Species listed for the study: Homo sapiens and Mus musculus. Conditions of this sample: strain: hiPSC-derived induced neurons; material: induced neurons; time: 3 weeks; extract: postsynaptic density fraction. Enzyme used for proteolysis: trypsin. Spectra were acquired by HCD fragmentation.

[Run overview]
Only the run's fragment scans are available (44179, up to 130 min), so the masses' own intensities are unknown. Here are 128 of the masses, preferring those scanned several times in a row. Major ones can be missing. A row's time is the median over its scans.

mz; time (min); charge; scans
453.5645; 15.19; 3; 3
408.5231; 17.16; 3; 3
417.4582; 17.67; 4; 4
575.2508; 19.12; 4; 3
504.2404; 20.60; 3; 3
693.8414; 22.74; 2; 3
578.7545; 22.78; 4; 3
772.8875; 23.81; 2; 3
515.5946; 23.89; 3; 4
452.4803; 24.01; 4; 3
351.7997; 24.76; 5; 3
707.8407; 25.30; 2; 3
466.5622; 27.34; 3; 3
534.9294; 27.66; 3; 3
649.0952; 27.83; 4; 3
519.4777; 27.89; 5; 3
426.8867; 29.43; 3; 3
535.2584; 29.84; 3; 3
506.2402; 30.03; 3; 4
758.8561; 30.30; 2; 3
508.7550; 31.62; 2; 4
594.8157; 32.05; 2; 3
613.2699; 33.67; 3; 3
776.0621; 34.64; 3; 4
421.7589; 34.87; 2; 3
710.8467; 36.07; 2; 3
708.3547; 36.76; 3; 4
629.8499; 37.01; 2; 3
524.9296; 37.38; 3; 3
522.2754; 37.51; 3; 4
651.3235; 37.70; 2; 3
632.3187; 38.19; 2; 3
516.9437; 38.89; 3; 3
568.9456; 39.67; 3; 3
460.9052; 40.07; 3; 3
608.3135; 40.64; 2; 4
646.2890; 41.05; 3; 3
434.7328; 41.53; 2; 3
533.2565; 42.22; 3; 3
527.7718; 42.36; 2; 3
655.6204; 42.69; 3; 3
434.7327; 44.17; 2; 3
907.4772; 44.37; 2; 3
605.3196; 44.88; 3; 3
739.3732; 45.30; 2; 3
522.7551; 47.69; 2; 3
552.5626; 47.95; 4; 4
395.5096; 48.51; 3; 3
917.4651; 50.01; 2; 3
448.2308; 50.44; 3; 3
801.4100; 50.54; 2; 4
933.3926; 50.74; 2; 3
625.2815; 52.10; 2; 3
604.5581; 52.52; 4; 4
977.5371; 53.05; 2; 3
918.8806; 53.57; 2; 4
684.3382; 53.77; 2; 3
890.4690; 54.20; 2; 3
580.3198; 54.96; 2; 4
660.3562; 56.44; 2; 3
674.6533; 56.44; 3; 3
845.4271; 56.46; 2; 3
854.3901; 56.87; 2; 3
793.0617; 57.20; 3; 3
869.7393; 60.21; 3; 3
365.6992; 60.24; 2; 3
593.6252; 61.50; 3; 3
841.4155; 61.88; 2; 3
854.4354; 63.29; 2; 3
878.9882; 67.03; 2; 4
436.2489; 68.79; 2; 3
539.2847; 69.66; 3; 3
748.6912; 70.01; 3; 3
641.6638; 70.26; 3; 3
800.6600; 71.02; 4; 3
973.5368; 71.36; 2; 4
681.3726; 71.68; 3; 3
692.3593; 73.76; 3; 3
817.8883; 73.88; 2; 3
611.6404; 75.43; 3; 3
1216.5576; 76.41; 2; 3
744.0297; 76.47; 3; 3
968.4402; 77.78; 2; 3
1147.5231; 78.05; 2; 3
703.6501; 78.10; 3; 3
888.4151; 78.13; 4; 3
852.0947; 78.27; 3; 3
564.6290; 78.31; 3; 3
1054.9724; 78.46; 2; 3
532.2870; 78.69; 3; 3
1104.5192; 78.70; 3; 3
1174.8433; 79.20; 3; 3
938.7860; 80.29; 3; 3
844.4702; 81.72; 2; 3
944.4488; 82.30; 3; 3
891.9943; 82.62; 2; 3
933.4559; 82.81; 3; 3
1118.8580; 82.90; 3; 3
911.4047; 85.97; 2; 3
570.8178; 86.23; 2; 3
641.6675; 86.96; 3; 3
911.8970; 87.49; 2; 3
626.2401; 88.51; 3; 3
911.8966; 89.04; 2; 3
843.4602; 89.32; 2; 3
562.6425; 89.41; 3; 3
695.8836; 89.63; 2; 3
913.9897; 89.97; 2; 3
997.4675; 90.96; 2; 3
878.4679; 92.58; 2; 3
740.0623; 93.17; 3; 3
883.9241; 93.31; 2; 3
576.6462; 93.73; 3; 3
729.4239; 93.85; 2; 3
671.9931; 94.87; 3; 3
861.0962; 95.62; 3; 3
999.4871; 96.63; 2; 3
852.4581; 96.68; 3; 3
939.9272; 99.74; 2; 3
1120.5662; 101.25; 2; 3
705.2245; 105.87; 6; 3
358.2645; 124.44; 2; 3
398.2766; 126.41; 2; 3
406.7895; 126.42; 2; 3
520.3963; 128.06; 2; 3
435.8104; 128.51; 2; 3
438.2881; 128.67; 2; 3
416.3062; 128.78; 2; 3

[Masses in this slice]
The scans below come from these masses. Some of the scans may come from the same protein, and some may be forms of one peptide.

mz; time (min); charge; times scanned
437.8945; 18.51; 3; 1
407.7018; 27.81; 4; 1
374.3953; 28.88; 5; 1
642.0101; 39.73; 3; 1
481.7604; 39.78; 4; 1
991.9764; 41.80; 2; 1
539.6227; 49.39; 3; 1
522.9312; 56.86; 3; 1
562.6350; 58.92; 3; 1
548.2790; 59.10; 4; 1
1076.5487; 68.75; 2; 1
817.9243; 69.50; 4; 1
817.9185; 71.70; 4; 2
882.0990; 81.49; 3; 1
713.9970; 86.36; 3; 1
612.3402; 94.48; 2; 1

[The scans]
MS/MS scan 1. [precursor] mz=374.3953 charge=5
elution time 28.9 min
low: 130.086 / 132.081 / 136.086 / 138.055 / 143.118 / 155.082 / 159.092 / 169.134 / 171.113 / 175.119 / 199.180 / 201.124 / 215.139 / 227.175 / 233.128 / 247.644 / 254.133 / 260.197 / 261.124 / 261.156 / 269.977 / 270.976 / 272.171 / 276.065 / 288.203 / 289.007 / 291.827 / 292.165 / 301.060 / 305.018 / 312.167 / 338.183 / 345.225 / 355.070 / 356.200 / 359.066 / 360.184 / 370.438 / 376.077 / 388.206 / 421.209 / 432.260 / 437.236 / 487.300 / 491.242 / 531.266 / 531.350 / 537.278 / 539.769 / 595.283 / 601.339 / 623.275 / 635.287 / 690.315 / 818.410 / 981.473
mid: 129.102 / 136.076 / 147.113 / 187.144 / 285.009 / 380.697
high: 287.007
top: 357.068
Candidate sequences:
1. AM[Oxidation]DTLKIPYKYEHNK isolated at M+1: medium
Interpreted peaks:
129.102 y(1)-H2O+
130.086 y(1)-NH3+
136.076 immonium Y
147.113 y(1)+
155.082 b(2)-CH4SO+
261.156 y(2)+
360.184 y(8)+++
491.242 y(7)++
531.266 y(8)-NH3++
539.769 y(8)++
690.315 y(5)+
818.410 y(6)+
981.473 y(7)+

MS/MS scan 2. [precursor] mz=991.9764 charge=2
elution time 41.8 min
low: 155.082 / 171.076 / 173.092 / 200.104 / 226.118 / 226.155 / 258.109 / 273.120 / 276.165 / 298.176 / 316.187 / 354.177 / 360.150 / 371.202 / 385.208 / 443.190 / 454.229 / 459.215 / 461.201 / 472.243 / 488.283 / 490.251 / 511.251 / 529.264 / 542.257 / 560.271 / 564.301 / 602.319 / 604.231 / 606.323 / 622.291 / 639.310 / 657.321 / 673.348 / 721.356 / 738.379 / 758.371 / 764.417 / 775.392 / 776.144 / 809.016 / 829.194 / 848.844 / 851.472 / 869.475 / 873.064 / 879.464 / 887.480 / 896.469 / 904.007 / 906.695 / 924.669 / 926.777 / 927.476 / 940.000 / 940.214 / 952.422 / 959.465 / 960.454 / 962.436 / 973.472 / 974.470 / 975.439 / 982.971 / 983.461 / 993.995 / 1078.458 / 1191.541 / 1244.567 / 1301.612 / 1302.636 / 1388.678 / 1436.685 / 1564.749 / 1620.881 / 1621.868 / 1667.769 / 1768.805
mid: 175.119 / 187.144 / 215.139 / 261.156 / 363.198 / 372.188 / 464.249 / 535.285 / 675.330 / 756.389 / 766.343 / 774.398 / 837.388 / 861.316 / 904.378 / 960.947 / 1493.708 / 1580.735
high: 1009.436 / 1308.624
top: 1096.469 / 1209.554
Candidate sequences:
1. TLTSSGQVISGDAC[Carbamidomethyl]AATSTR: high
Interpreted peaks:
155.082 int. AT-H2O
173.092 int. AT
175.119 y(1)+
187.144 a(2)+
215.139 b(2)+
273.120 int. SGQ
276.165 y(2)+
298.176 b(3)-H2O+
316.187 b(3)+
360.150 int. SSGQ
363.198 y(3)+
372.188 int. SGQV
385.208 b(4)-H2O+
464.249 y(4)+
472.243 b(5)-H2O+
490.251 b(5)+
529.264 b(6)-H2O+
535.285 y(5)+
606.323 y(6)+
657.321 b(7)-H2O+
675.330 b(7)+
756.389 b(8)-H2O+
766.343 y(7)+
774.398 b(8)+
837.388 y(8)+
869.475 b(9)-H2O+
887.480 b(9)+
952.422 y(9)+
982.971 precursor-H2O++
983.461 precursor-NH3++
1009.436 y(10)+
1078.458 y(11)-H2O+
1096.469 y(11)+
1191.541 y(12)-H2O+
1209.554 y(12)+
1308.624 y(13)+
1436.685 y(14)+
1493.708 y(15)+
1580.735 y(16)+
1667.769 y(17)+
1768.805 y(18)+

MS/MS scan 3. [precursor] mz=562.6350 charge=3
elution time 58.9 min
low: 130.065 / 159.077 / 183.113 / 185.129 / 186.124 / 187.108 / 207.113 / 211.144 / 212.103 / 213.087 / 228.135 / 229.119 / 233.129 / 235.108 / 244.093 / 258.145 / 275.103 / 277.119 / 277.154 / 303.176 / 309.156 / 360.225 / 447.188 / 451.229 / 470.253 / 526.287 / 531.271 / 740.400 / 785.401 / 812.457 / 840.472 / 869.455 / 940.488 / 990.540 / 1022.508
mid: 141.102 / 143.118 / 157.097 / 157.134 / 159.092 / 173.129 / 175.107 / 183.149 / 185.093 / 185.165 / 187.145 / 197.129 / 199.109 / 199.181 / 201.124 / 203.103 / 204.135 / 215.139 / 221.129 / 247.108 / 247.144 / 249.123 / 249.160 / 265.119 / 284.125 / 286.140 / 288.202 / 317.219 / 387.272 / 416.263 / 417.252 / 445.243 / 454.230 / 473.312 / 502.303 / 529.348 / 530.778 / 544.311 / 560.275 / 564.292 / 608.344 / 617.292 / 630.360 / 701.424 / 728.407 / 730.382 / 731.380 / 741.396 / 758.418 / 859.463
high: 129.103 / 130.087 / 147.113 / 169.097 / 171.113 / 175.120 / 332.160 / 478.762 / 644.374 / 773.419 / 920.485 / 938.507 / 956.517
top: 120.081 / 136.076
Candidate sequences:
1. VADPAYLPTQQDVLR: high
Interpreted peaks:
136.076 immonium Y
143.118 a(2)+
171.113 b(2)+
175.120 y(1)+
258.145 a(3)+
284.125 int. ADP
286.140 b(3)+
288.202 y(2)+
332.160 int. PAY
387.272 y(3)+
445.243 int. PAYL
447.188 int. DPAY
454.230 b(5)+
470.253 y(8)-NH3++
478.762 y(8)++
502.303 y(4)+
617.292 b(6)+
630.360 y(5)+
730.382 b(7)+
740.400 y(6)-H2O+
741.396 y(6)-NH3+
758.418 y(6)+
785.401 y(14)-NH3++
859.463 y(7)+
938.507 y(8)-H2O+
956.517 y(8)+

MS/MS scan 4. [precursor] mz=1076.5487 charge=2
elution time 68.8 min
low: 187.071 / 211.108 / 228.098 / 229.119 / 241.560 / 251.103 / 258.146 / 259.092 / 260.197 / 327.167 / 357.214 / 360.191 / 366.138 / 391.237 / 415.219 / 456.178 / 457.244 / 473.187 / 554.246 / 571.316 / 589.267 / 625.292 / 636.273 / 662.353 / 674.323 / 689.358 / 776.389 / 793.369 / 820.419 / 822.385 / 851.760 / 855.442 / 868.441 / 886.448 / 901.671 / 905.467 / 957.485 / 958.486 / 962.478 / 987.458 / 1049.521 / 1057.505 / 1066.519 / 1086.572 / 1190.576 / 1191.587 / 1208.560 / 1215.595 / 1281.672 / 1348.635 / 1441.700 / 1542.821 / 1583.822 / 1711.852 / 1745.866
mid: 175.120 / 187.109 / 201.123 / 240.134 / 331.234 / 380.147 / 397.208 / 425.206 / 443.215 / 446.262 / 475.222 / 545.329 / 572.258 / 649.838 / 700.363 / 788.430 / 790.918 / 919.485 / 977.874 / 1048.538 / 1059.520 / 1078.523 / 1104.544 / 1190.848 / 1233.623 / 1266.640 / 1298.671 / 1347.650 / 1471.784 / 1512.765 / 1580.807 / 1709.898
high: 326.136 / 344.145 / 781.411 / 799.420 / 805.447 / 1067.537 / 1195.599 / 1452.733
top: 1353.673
Candidate sequences:
1. EVDVEKVSAFENPYVDAIK: high
Interpreted peaks:
187.071 int. DA
187.109 int. VS
201.123 a(2)+
211.108 b(2)-H2O+
229.119 b(2)+
240.134 int. EK-H2O
258.146 int. EK
260.197 y(2)+
326.136 b(3)-H2O+
331.234 y(3)+
344.145 b(3)+
357.214 int. VEK
360.191 int. PYV
415.219 a(4)+
425.206 b(4)-H2O+
443.215 b(4)+
446.262 y(4)+
475.222 int. PYVD
545.329 y(5)+
554.246 b(5)-H2O+
572.258 b(5)+
674.323 b(12)++
700.363 b(6)+
781.411 b(7)-H2O+
788.430 y(7)-NH3+
790.918 y(14)++
799.420 b(7)+
805.447 y(7)+
855.442 y(15)++
868.441 b(8)-H2O+
886.448 b(8)+
919.485 y(8)+
957.485 b(9)+
958.486 b(9)+ 13C
962.478 y(17)++
1048.538 y(9)+
1067.537 precursor-H2O++
1104.544 b(10)+
1195.599 y(10)+
1215.595 b(11)-H2O+
1233.623 b(11)+
1266.640 y(11)+
1347.650 b(12)+
1353.673 y(12)+
1452.733 y(13)+
1580.807 y(14)+
1709.898 y(15)+

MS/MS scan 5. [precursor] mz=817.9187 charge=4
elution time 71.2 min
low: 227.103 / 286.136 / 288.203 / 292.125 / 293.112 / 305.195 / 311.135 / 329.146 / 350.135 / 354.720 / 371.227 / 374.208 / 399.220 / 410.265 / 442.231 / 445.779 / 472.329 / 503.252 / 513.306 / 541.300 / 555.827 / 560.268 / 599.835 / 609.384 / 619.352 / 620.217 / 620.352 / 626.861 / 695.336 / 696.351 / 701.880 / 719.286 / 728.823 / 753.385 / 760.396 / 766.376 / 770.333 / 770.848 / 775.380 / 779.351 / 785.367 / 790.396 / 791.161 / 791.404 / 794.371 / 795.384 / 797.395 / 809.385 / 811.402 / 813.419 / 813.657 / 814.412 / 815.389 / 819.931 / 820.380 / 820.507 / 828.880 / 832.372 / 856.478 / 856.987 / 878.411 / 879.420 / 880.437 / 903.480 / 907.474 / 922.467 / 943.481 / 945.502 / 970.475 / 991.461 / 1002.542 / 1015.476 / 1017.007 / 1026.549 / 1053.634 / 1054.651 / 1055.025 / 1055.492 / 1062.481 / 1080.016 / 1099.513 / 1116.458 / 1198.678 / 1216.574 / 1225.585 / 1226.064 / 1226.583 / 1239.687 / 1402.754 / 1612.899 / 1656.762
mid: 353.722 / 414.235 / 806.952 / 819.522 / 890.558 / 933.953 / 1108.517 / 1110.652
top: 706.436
Candidate sequences:
1. TTGIVM[Oxidation]DSGDGVTH[Carbamidomethyl]IVPIYEGYALPHAILR: very low
2. [Carbamidomethyl]-TTGIVM[Oxidation]DSGDGVTHIVPIYEGYALPHAILR: very low
The fragments leave the site open.
Interpreted peaks under the best match:
288.203 y(2)+
293.112 int. YE
305.195 y(5)++
329.146 int. GDGV
350.135 int. YEG
353.722 y(6)++
371.227 int. TGIV
374.208 int. PIY
410.265 y(7)++
445.779 y(8)++
472.329 y(4)+
503.252 int. PIYE
555.827 y(10)++
609.384 y(5)+
620.352 y(11)++
701.880 y(12)++
706.436 y(6)+
779.351 b(15)++
806.952 y(14)++
813.419 precursor-H2O++++
813.657 precursor-NH3++++
819.522 y(7)+
856.478 y(15)++
856.987 y(15)++ 13C
890.558 y(8)+
933.953 b(18)++
1053.634 y(9)+
1080.016 b(20)++
1099.513 b(21)-H2O++
1108.517 b(21)++
1110.652 y(10)+
1216.574 b(23)-H2O++
1225.585 b(23)++
1239.687 y(11)+
1402.754 y(12)+
1612.899 y(14)+
1656.762 b(16)+

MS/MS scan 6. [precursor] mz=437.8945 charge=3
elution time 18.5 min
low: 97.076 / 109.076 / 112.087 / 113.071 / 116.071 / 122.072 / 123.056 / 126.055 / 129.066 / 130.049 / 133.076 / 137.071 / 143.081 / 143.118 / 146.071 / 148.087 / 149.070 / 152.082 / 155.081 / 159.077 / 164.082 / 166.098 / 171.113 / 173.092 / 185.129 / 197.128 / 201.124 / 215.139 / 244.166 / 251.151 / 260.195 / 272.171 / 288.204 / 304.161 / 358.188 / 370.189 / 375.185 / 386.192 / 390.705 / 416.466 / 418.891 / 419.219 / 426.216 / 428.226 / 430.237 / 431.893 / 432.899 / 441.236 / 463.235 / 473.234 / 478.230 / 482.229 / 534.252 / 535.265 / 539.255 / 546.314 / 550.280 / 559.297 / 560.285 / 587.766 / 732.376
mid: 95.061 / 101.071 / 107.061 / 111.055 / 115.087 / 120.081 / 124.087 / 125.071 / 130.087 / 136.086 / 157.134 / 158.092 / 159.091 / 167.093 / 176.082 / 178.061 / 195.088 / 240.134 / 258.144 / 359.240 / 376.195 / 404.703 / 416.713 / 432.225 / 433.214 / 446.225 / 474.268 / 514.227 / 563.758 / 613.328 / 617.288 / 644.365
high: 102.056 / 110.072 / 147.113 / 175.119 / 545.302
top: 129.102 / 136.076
Candidate sequences:
1. GHSEKEVADAIR: high
Interpreted peaks:
102.056 immonium E
110.072 immonium H
112.087 immonium R-NH3
158.092 y(1)-NH3+
167.093 a(2)+
175.119 y(1)+
195.088 b(2)+
288.204 y(2)+
359.240 y(3)+
375.185 b(7)-H2O++
431.893 precursor-H2O+++
474.268 y(4)+
539.255 b(5)+
545.302 y(5)+
559.297 y(10)++
644.365 y(6)+

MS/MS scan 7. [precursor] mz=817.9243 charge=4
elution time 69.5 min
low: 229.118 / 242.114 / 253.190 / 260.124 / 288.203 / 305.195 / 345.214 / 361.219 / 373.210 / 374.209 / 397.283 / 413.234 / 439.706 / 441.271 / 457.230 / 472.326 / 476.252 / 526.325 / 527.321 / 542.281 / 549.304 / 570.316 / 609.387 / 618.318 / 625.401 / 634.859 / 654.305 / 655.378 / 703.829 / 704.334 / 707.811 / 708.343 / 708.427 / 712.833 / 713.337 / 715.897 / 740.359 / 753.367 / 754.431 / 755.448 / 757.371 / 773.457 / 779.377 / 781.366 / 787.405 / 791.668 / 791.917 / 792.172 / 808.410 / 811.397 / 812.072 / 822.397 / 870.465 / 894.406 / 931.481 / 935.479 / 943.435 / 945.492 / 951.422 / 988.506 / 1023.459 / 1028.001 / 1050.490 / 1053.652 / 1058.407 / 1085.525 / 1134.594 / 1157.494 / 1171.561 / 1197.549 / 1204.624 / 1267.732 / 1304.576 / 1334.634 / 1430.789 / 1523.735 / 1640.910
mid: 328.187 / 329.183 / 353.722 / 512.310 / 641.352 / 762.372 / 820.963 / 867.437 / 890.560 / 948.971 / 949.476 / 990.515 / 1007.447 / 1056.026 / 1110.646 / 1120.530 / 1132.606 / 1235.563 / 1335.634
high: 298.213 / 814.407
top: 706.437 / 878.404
Candidate sequences:
1. TTGIVM[Oxidation]DSGDGVTH[Carbamidomethyl]IVPIYEGYALPHAILR: very low
Interpreted peaks:
242.114 b(3)-H2O+
260.124 b(3)+
288.203 y(2)+
298.213 int. AIL
305.195 y(5)++
345.214 y(6)-NH3++
353.722 y(6)++
373.210 b(4)+
374.209 int. PIY
472.326 y(4)+
527.321 y(9)++
609.387 y(5)+
706.437 y(6)+
757.371 b(8)-CH4SO+
779.377 b(15)++
878.404 b(9)+
890.560 y(8)+
1110.646 y(10)+

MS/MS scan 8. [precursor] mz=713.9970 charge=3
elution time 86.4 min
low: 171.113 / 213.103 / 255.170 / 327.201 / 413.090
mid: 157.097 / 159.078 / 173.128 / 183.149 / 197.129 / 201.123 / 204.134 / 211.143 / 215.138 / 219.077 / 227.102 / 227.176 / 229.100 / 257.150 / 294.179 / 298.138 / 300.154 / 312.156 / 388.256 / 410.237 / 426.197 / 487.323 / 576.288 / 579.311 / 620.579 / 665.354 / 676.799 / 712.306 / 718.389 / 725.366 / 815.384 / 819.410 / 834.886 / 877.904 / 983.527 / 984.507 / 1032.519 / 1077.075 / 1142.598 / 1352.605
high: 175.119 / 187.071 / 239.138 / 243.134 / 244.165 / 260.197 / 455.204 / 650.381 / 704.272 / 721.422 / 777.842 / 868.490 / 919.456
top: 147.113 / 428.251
Candidate sequences:
1. [Acetyl]-TLESIMAC[Carbamidomethyl]C[Carbamidomethyl]LSEEAKEAR: fairly high
Interpreted peaks:
175.119 y(1)+
239.138 b(2)-H2O+
257.150 b(2)+
676.799 y(11)++
712.306 y(12)++
777.842 y(13)++
815.384 y(7)-NH3+
877.904 y(15)++
919.456 y(8)+
1032.519 y(9)+
1352.605 y(11)+

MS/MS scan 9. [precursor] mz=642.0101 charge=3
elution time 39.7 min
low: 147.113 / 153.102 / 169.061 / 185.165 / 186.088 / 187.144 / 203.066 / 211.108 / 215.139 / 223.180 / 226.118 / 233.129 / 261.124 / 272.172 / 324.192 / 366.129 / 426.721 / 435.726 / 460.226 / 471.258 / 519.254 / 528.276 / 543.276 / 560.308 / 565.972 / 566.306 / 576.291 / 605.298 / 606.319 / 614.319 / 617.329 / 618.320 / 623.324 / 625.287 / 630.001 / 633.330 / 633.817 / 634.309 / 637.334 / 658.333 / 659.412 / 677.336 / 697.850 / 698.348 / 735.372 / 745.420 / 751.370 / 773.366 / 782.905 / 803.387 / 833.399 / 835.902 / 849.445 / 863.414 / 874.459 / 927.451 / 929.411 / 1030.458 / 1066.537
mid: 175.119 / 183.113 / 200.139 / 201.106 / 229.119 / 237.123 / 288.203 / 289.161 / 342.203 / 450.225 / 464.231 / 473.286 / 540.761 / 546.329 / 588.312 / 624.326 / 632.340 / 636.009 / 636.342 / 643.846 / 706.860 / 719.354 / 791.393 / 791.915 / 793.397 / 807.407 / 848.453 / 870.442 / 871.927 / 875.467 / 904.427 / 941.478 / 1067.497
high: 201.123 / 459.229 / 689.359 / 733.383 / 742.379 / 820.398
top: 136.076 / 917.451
Candidate sequences:
1. EVIVAKDEVAHTLTENR: high
Interpreted peaks:
175.119 y(1)+
201.123 a(2)+
211.108 b(2)-H2O+
229.119 b(2)+
289.161 y(2)+
324.192 b(3)-H2O+
342.203 b(3)+
426.721 y(7)-H2O++
435.726 y(7)++
519.254 y(4)+
528.276 y(14)+++
565.972 y(15)+++
566.306 y(15)+++ 13C
576.291 y(10)-H2O++
614.319 y(5)-H2O+
632.340 y(5)+
633.817 y(11)-H2O++
634.309 y(11)-NH3++
636.009 precursor-H2O+++
636.342 precursor-NH3+++
697.850 y(12)-H2O++
698.348 y(12)-NH3++
706.860 y(12)++
733.383 y(6)+
742.379 y(13)++
782.905 y(14)-H2O++
791.915 y(14)++
848.453 y(15)++
870.442 y(7)+
875.467 b(16)++
941.478 y(8)+
Likely interfering peptide: SDYPMTDGQLR (2+), giving b(2)+ 203.066, y(2)+ 288.203, b(3)+ 366.129, y(4)+ 473.286, y(5)+ 588.312, y(6)+ 689.359, y(7)+ 820.398, y(8)+ 917.451

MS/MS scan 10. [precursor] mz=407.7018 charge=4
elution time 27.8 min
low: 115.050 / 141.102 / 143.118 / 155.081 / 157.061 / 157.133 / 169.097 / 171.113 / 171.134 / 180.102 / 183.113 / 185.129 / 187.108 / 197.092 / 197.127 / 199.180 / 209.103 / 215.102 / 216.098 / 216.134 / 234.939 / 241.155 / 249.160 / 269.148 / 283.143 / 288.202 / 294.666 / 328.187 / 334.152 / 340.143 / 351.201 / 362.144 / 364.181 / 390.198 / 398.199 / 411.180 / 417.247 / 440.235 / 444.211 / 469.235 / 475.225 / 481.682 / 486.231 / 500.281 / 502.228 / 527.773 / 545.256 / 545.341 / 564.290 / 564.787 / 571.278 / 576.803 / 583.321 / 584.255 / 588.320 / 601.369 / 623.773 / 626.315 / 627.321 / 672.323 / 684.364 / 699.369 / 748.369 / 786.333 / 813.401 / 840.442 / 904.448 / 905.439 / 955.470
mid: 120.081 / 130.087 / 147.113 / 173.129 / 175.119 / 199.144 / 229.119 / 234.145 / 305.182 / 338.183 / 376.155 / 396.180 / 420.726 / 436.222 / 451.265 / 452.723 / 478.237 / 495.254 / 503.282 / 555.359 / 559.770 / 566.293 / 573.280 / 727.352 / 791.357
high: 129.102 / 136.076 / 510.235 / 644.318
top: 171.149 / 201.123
Candidate sequences:
1. LGGGSEDAKEIMQHR: fairly high
Interpreted peaks:
143.118 a(2)+
171.113 b(2)+
175.119 y(1)+
338.183 y(8)+++
398.199 y(6)-H2O++
440.235 y(3)+
564.290 y(9)++
564.787 y(9)++ 13C
571.278 y(4)+
672.323 y(11)++
684.364 y(5)+
727.352 b(14)++
813.401 y(6)+
Likely interfering peptide: VVDLM[Oxidation]AHMASK (3+), giving y(1)+ 147.113, b(2)+ 199.144, y(2)+ 234.145, y(3)+ 305.182, y(4)+ 436.222, y(5)+ 573.280, y(6)+ 644.318, y(7)+ 791.357

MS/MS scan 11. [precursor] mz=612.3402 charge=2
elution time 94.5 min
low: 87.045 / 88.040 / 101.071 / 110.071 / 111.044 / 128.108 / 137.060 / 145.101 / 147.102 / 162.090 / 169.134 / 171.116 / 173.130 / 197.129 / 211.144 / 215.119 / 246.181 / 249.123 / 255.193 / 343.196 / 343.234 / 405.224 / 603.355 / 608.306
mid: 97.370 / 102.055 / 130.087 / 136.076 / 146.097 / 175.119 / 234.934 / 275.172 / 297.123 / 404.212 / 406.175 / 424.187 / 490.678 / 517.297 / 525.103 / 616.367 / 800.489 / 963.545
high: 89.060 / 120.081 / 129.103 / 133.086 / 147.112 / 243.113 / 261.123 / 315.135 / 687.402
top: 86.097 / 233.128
Candidate sequences:
1. [Delta:H(2)C(2)]-FSYLAVIEGAK: fairly high
Interpreted peaks:
86.097 immonium L/I
102.055 immonium E
120.081 immonium F
129.103 y(1)-H2O+
130.087 y(1)-NH3+
136.076 immonium Y
146.097 a(1)+
147.102 a(1)+ 13C
147.112 y(1)+
233.128 a(2)+
243.113 b(2)-H2O+
261.123 b(2)+
275.172 y(3)+
404.212 y(4)+
406.175 b(3)-H2O+
424.187 b(3)+
517.297 y(5)+
608.306 b(5)+
616.367 y(6)+
687.402 y(7)+
800.489 y(8)+
963.545 y(9)+

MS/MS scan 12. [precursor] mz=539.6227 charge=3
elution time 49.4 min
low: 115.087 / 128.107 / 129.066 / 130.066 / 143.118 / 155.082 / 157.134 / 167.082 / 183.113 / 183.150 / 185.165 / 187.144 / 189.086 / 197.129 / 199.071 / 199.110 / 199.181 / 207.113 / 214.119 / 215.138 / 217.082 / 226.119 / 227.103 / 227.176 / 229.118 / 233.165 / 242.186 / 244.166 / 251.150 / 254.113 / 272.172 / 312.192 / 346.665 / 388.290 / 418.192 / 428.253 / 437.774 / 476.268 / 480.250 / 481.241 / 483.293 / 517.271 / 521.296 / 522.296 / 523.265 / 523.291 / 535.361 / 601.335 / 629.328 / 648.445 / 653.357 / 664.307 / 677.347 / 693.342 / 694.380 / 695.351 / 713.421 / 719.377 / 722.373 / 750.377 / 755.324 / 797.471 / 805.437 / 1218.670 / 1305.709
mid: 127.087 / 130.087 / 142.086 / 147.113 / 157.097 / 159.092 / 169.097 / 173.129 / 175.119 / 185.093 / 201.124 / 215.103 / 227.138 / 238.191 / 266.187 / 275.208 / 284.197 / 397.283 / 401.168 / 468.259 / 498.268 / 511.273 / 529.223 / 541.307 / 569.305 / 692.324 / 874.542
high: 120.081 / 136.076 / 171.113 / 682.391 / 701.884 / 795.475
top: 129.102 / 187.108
Candidate sequences:
1. DVPSSEQPELFLKK: high
Interpreted peaks:
120.081 immonium F
129.102 y(1)-H2O+
130.087 y(1)-NH3+
147.113 y(1)+
187.108 a(2)+
215.103 b(2)+
275.208 y(2)+
388.290 y(3)+
401.168 int. PSSE
437.774 y(7)++
468.259 y(12)+++
529.223 int. PSSEQ
535.361 y(4)+
648.445 y(5)+
653.357 y(11)++
701.884 y(12)++
874.542 y(7)+
1218.670 y(10)+
1305.709 y(11)+

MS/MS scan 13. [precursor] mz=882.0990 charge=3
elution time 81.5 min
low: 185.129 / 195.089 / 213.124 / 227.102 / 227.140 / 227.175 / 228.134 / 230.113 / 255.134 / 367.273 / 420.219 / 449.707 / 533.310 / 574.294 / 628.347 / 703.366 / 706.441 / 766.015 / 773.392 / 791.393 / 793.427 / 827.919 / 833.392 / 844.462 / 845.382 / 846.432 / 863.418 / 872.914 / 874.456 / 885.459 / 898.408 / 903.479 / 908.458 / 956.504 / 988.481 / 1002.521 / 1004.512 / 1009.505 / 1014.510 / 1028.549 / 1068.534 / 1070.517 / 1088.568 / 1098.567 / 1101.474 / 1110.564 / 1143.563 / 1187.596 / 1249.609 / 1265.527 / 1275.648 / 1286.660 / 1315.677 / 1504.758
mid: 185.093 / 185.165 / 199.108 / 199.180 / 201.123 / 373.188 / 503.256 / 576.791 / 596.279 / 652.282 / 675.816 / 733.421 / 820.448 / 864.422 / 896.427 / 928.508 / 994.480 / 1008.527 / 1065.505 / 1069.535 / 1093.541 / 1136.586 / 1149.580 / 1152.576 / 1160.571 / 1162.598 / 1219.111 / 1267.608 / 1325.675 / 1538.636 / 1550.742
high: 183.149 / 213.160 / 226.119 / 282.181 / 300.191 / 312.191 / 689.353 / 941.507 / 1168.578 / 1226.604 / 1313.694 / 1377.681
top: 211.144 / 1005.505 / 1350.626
Candidate sequences:
1. GHN[Deamidated]GWVTQIATTPQFPDM[Oxidation]ILSASR: fairly high
Interpreted peaks:
195.089 b(2)+
373.188 int. PQF
420.219 y(4)+
503.256 y(9)++
533.310 y(5)+
576.791 y(10)++
652.282 b(6)+
689.353 y(12)++
793.427 y(7)+
908.458 y(8)+
941.507 y(9)-CH4SO+
988.481 y(9)-NH3+
994.480 b(9)+
1005.505 y(9)+
1065.505 b(10)+
1152.576 y(10)+
1226.604 b(23)-H2O++
1249.609 b(12)-H2O+
1267.608 b(12)+
1313.694 y(12)-CH4SO+
1377.681 y(12)+

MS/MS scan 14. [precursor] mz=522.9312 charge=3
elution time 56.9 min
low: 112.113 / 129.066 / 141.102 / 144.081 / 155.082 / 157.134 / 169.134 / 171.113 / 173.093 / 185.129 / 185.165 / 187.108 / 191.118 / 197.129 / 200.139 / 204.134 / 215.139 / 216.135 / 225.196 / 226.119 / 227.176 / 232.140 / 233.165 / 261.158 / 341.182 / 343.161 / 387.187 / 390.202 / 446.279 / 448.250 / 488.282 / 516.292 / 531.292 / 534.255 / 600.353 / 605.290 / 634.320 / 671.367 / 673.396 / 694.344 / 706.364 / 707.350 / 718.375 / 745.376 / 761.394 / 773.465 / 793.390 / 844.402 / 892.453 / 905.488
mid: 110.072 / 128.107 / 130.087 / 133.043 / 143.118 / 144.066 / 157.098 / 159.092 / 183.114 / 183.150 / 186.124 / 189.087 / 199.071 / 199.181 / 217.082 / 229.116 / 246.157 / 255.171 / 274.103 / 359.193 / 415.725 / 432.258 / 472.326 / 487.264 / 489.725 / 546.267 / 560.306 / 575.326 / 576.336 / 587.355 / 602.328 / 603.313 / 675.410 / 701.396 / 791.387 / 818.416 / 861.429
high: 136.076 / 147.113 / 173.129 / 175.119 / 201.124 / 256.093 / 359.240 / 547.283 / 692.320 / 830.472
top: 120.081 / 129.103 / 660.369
Candidate sequences:
1. GKFLEMC[Carbamidomethyl]NDLLAR: high
Interpreted peaks:
120.081 immonium F
133.043 immonium C(cam)
175.119 y(1)+
186.124 b(2)+
246.157 y(2)+
343.161 int. NDL
359.240 y(3)+
390.202 int. FLE
446.279 b(4)+
472.326 y(4)+
575.326 b(5)+
587.355 y(5)+
701.396 y(6)+
706.364 b(6)+
844.402 y(7)-NH3+
861.429 y(7)+

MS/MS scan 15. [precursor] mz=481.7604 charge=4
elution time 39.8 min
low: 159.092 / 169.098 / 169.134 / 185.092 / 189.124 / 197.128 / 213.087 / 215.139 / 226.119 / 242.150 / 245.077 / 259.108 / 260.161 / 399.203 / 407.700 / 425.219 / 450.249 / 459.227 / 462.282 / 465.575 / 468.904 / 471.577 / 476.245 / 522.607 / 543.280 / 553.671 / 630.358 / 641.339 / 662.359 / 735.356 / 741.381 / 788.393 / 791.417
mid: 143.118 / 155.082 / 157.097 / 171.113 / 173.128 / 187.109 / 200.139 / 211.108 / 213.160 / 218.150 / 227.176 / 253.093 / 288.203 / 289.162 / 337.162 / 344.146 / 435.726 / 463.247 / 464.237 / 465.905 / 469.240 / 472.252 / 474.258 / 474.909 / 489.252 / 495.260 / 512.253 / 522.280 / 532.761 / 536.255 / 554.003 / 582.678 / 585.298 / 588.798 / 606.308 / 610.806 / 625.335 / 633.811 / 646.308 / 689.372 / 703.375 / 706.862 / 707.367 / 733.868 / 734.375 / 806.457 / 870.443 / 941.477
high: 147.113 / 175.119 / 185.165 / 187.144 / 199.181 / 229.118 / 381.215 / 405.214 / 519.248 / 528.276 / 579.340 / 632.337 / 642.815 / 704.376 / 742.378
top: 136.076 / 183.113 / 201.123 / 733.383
Same neutral mass as scan 9, at another charge and at about the same time. The peaks in common include that scan's y(5)+, y(6)+, y(7)+, y(7)++, y(8)+, y(12)++, y(13)++ and y(14)+++.
Candidate sequences:
1. EVIVAKDEVAHTLTENR: high
Interpreted peaks:
175.119 y(1)+
201.123 a(2)+
211.108 b(2)-H2O+
229.118 b(2)+
289.162 y(2)+
344.146 int. DEV
435.726 y(7)++
471.577 y(12)+++
495.260 y(13)+++
519.248 y(4)+
528.276 y(14)+++
585.298 y(10)++
632.337 y(5)+
633.811 y(11)-H2O++
642.815 y(11)++
706.862 y(12)++
707.367 y(12)++ 13C
733.383 y(6)+
733.868 y(13)-NH3++
734.375 y(13)-NH3++ 13C
742.378 y(13)++
870.443 y(7)+
941.477 y(8)+

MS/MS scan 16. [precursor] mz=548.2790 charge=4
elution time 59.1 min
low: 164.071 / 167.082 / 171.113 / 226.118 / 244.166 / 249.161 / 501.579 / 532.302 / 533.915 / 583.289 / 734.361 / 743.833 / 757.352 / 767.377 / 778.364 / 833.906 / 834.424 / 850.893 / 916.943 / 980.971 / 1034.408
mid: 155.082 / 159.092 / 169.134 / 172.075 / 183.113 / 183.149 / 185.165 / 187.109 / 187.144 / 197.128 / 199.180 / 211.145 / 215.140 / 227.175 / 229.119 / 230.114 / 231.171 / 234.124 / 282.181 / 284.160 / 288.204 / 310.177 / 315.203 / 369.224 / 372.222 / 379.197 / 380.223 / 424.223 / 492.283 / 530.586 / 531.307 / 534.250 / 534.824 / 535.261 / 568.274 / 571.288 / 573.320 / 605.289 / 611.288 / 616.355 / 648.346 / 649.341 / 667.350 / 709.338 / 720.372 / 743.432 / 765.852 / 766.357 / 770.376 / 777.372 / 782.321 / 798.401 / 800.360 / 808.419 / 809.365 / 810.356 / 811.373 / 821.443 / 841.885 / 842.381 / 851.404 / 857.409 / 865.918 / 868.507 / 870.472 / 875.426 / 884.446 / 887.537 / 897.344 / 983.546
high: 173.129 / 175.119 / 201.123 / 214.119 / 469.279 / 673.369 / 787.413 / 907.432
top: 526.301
Candidate sequences:
1. TM[Oxidation]DRFDDHKGPTISLTQIV: fairly high
Interpreted peaks:
231.171 y(2)+
611.288 b(16)+++
757.352 b(13)-NH3++
765.852 b(13)++
766.357 b(13)++ 13C
782.321 b(6)+
800.360 b(14)-H2O++
809.365 b(14)++
857.409 b(15)-NH3++
865.918 b(15)++
897.344 b(7)+
907.432 b(16)-H2O++
1034.408 b(8)+

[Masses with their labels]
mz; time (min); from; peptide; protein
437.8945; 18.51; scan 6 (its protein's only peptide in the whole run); GHSEKEVADAIR; SDF4 (rests on one peptide)
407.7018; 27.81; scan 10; LGGGSEDAKEIMQHR; AKT1
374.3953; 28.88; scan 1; AM[Oxidation]DTLKIPYKYEHNK isolated at M+1 (uncertain); GNAQ, if the peptide is right
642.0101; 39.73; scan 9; EVIVAKDEVAHTLTENR; AKT1
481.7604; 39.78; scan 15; EVIVAKDEVAHTLTENR; AKT1
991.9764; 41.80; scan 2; TLTSSGQVISGDAC[Carbamidomethyl]AATSTR; KIF21B
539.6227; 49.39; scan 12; DVPSSEQPELFLKK; PPP2R5E
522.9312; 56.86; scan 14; GKFLEMC[Carbamidomethyl]NDLLAR; HSPA4
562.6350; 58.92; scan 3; VADPAYLPTQQDVLR; GNAQ
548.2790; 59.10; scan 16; TM[Oxidation]DRFDDHKGPTISLTQIV; ATP6AP1
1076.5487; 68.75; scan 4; EVDVEKVSAFENPYVDAIK; GNAQ
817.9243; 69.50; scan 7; TTGIVM[Oxidation]DSGDGVTH[Carbamidomethyl]IVPIYEGYALPHAILR (only a guess); ACTBL2, if the peptide is right
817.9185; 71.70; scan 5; TTGIVM[Oxidation]DSGDGVTH[Carbamidomethyl]IVPIYEGYALPHAILR (only a guess); ACTBL2, if the peptide is right
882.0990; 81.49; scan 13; GHN[Deamidated]GWVTQIATTPQFPDM[Oxidation]ILSASR; RACK1
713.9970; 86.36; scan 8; [Acetyl]-TLESIMAC[Carbamidomethyl]C[Carbamidomethyl]LSEEAKEAR; GNAQ
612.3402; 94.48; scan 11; [Delta:H(2)C(2)]-FSYLAVIEGAK; PTPN1

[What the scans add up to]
- Scans 3, 4 and 8: 3 peptides of Guanine nucleotide-binding protein G(q) subunit alpha (GNAQ, P50148). These scans cover residues 2-19, 115-133 and 167-181 of its 359 residues. Scan 1 may belong here too.
- Scans 9, 10 and 15: 2 peptides of RAC-alpha serine/threonine-protein kinase (AKT1, P31749). These scans cover residues 184-200 and 392-406 of its 480 residues.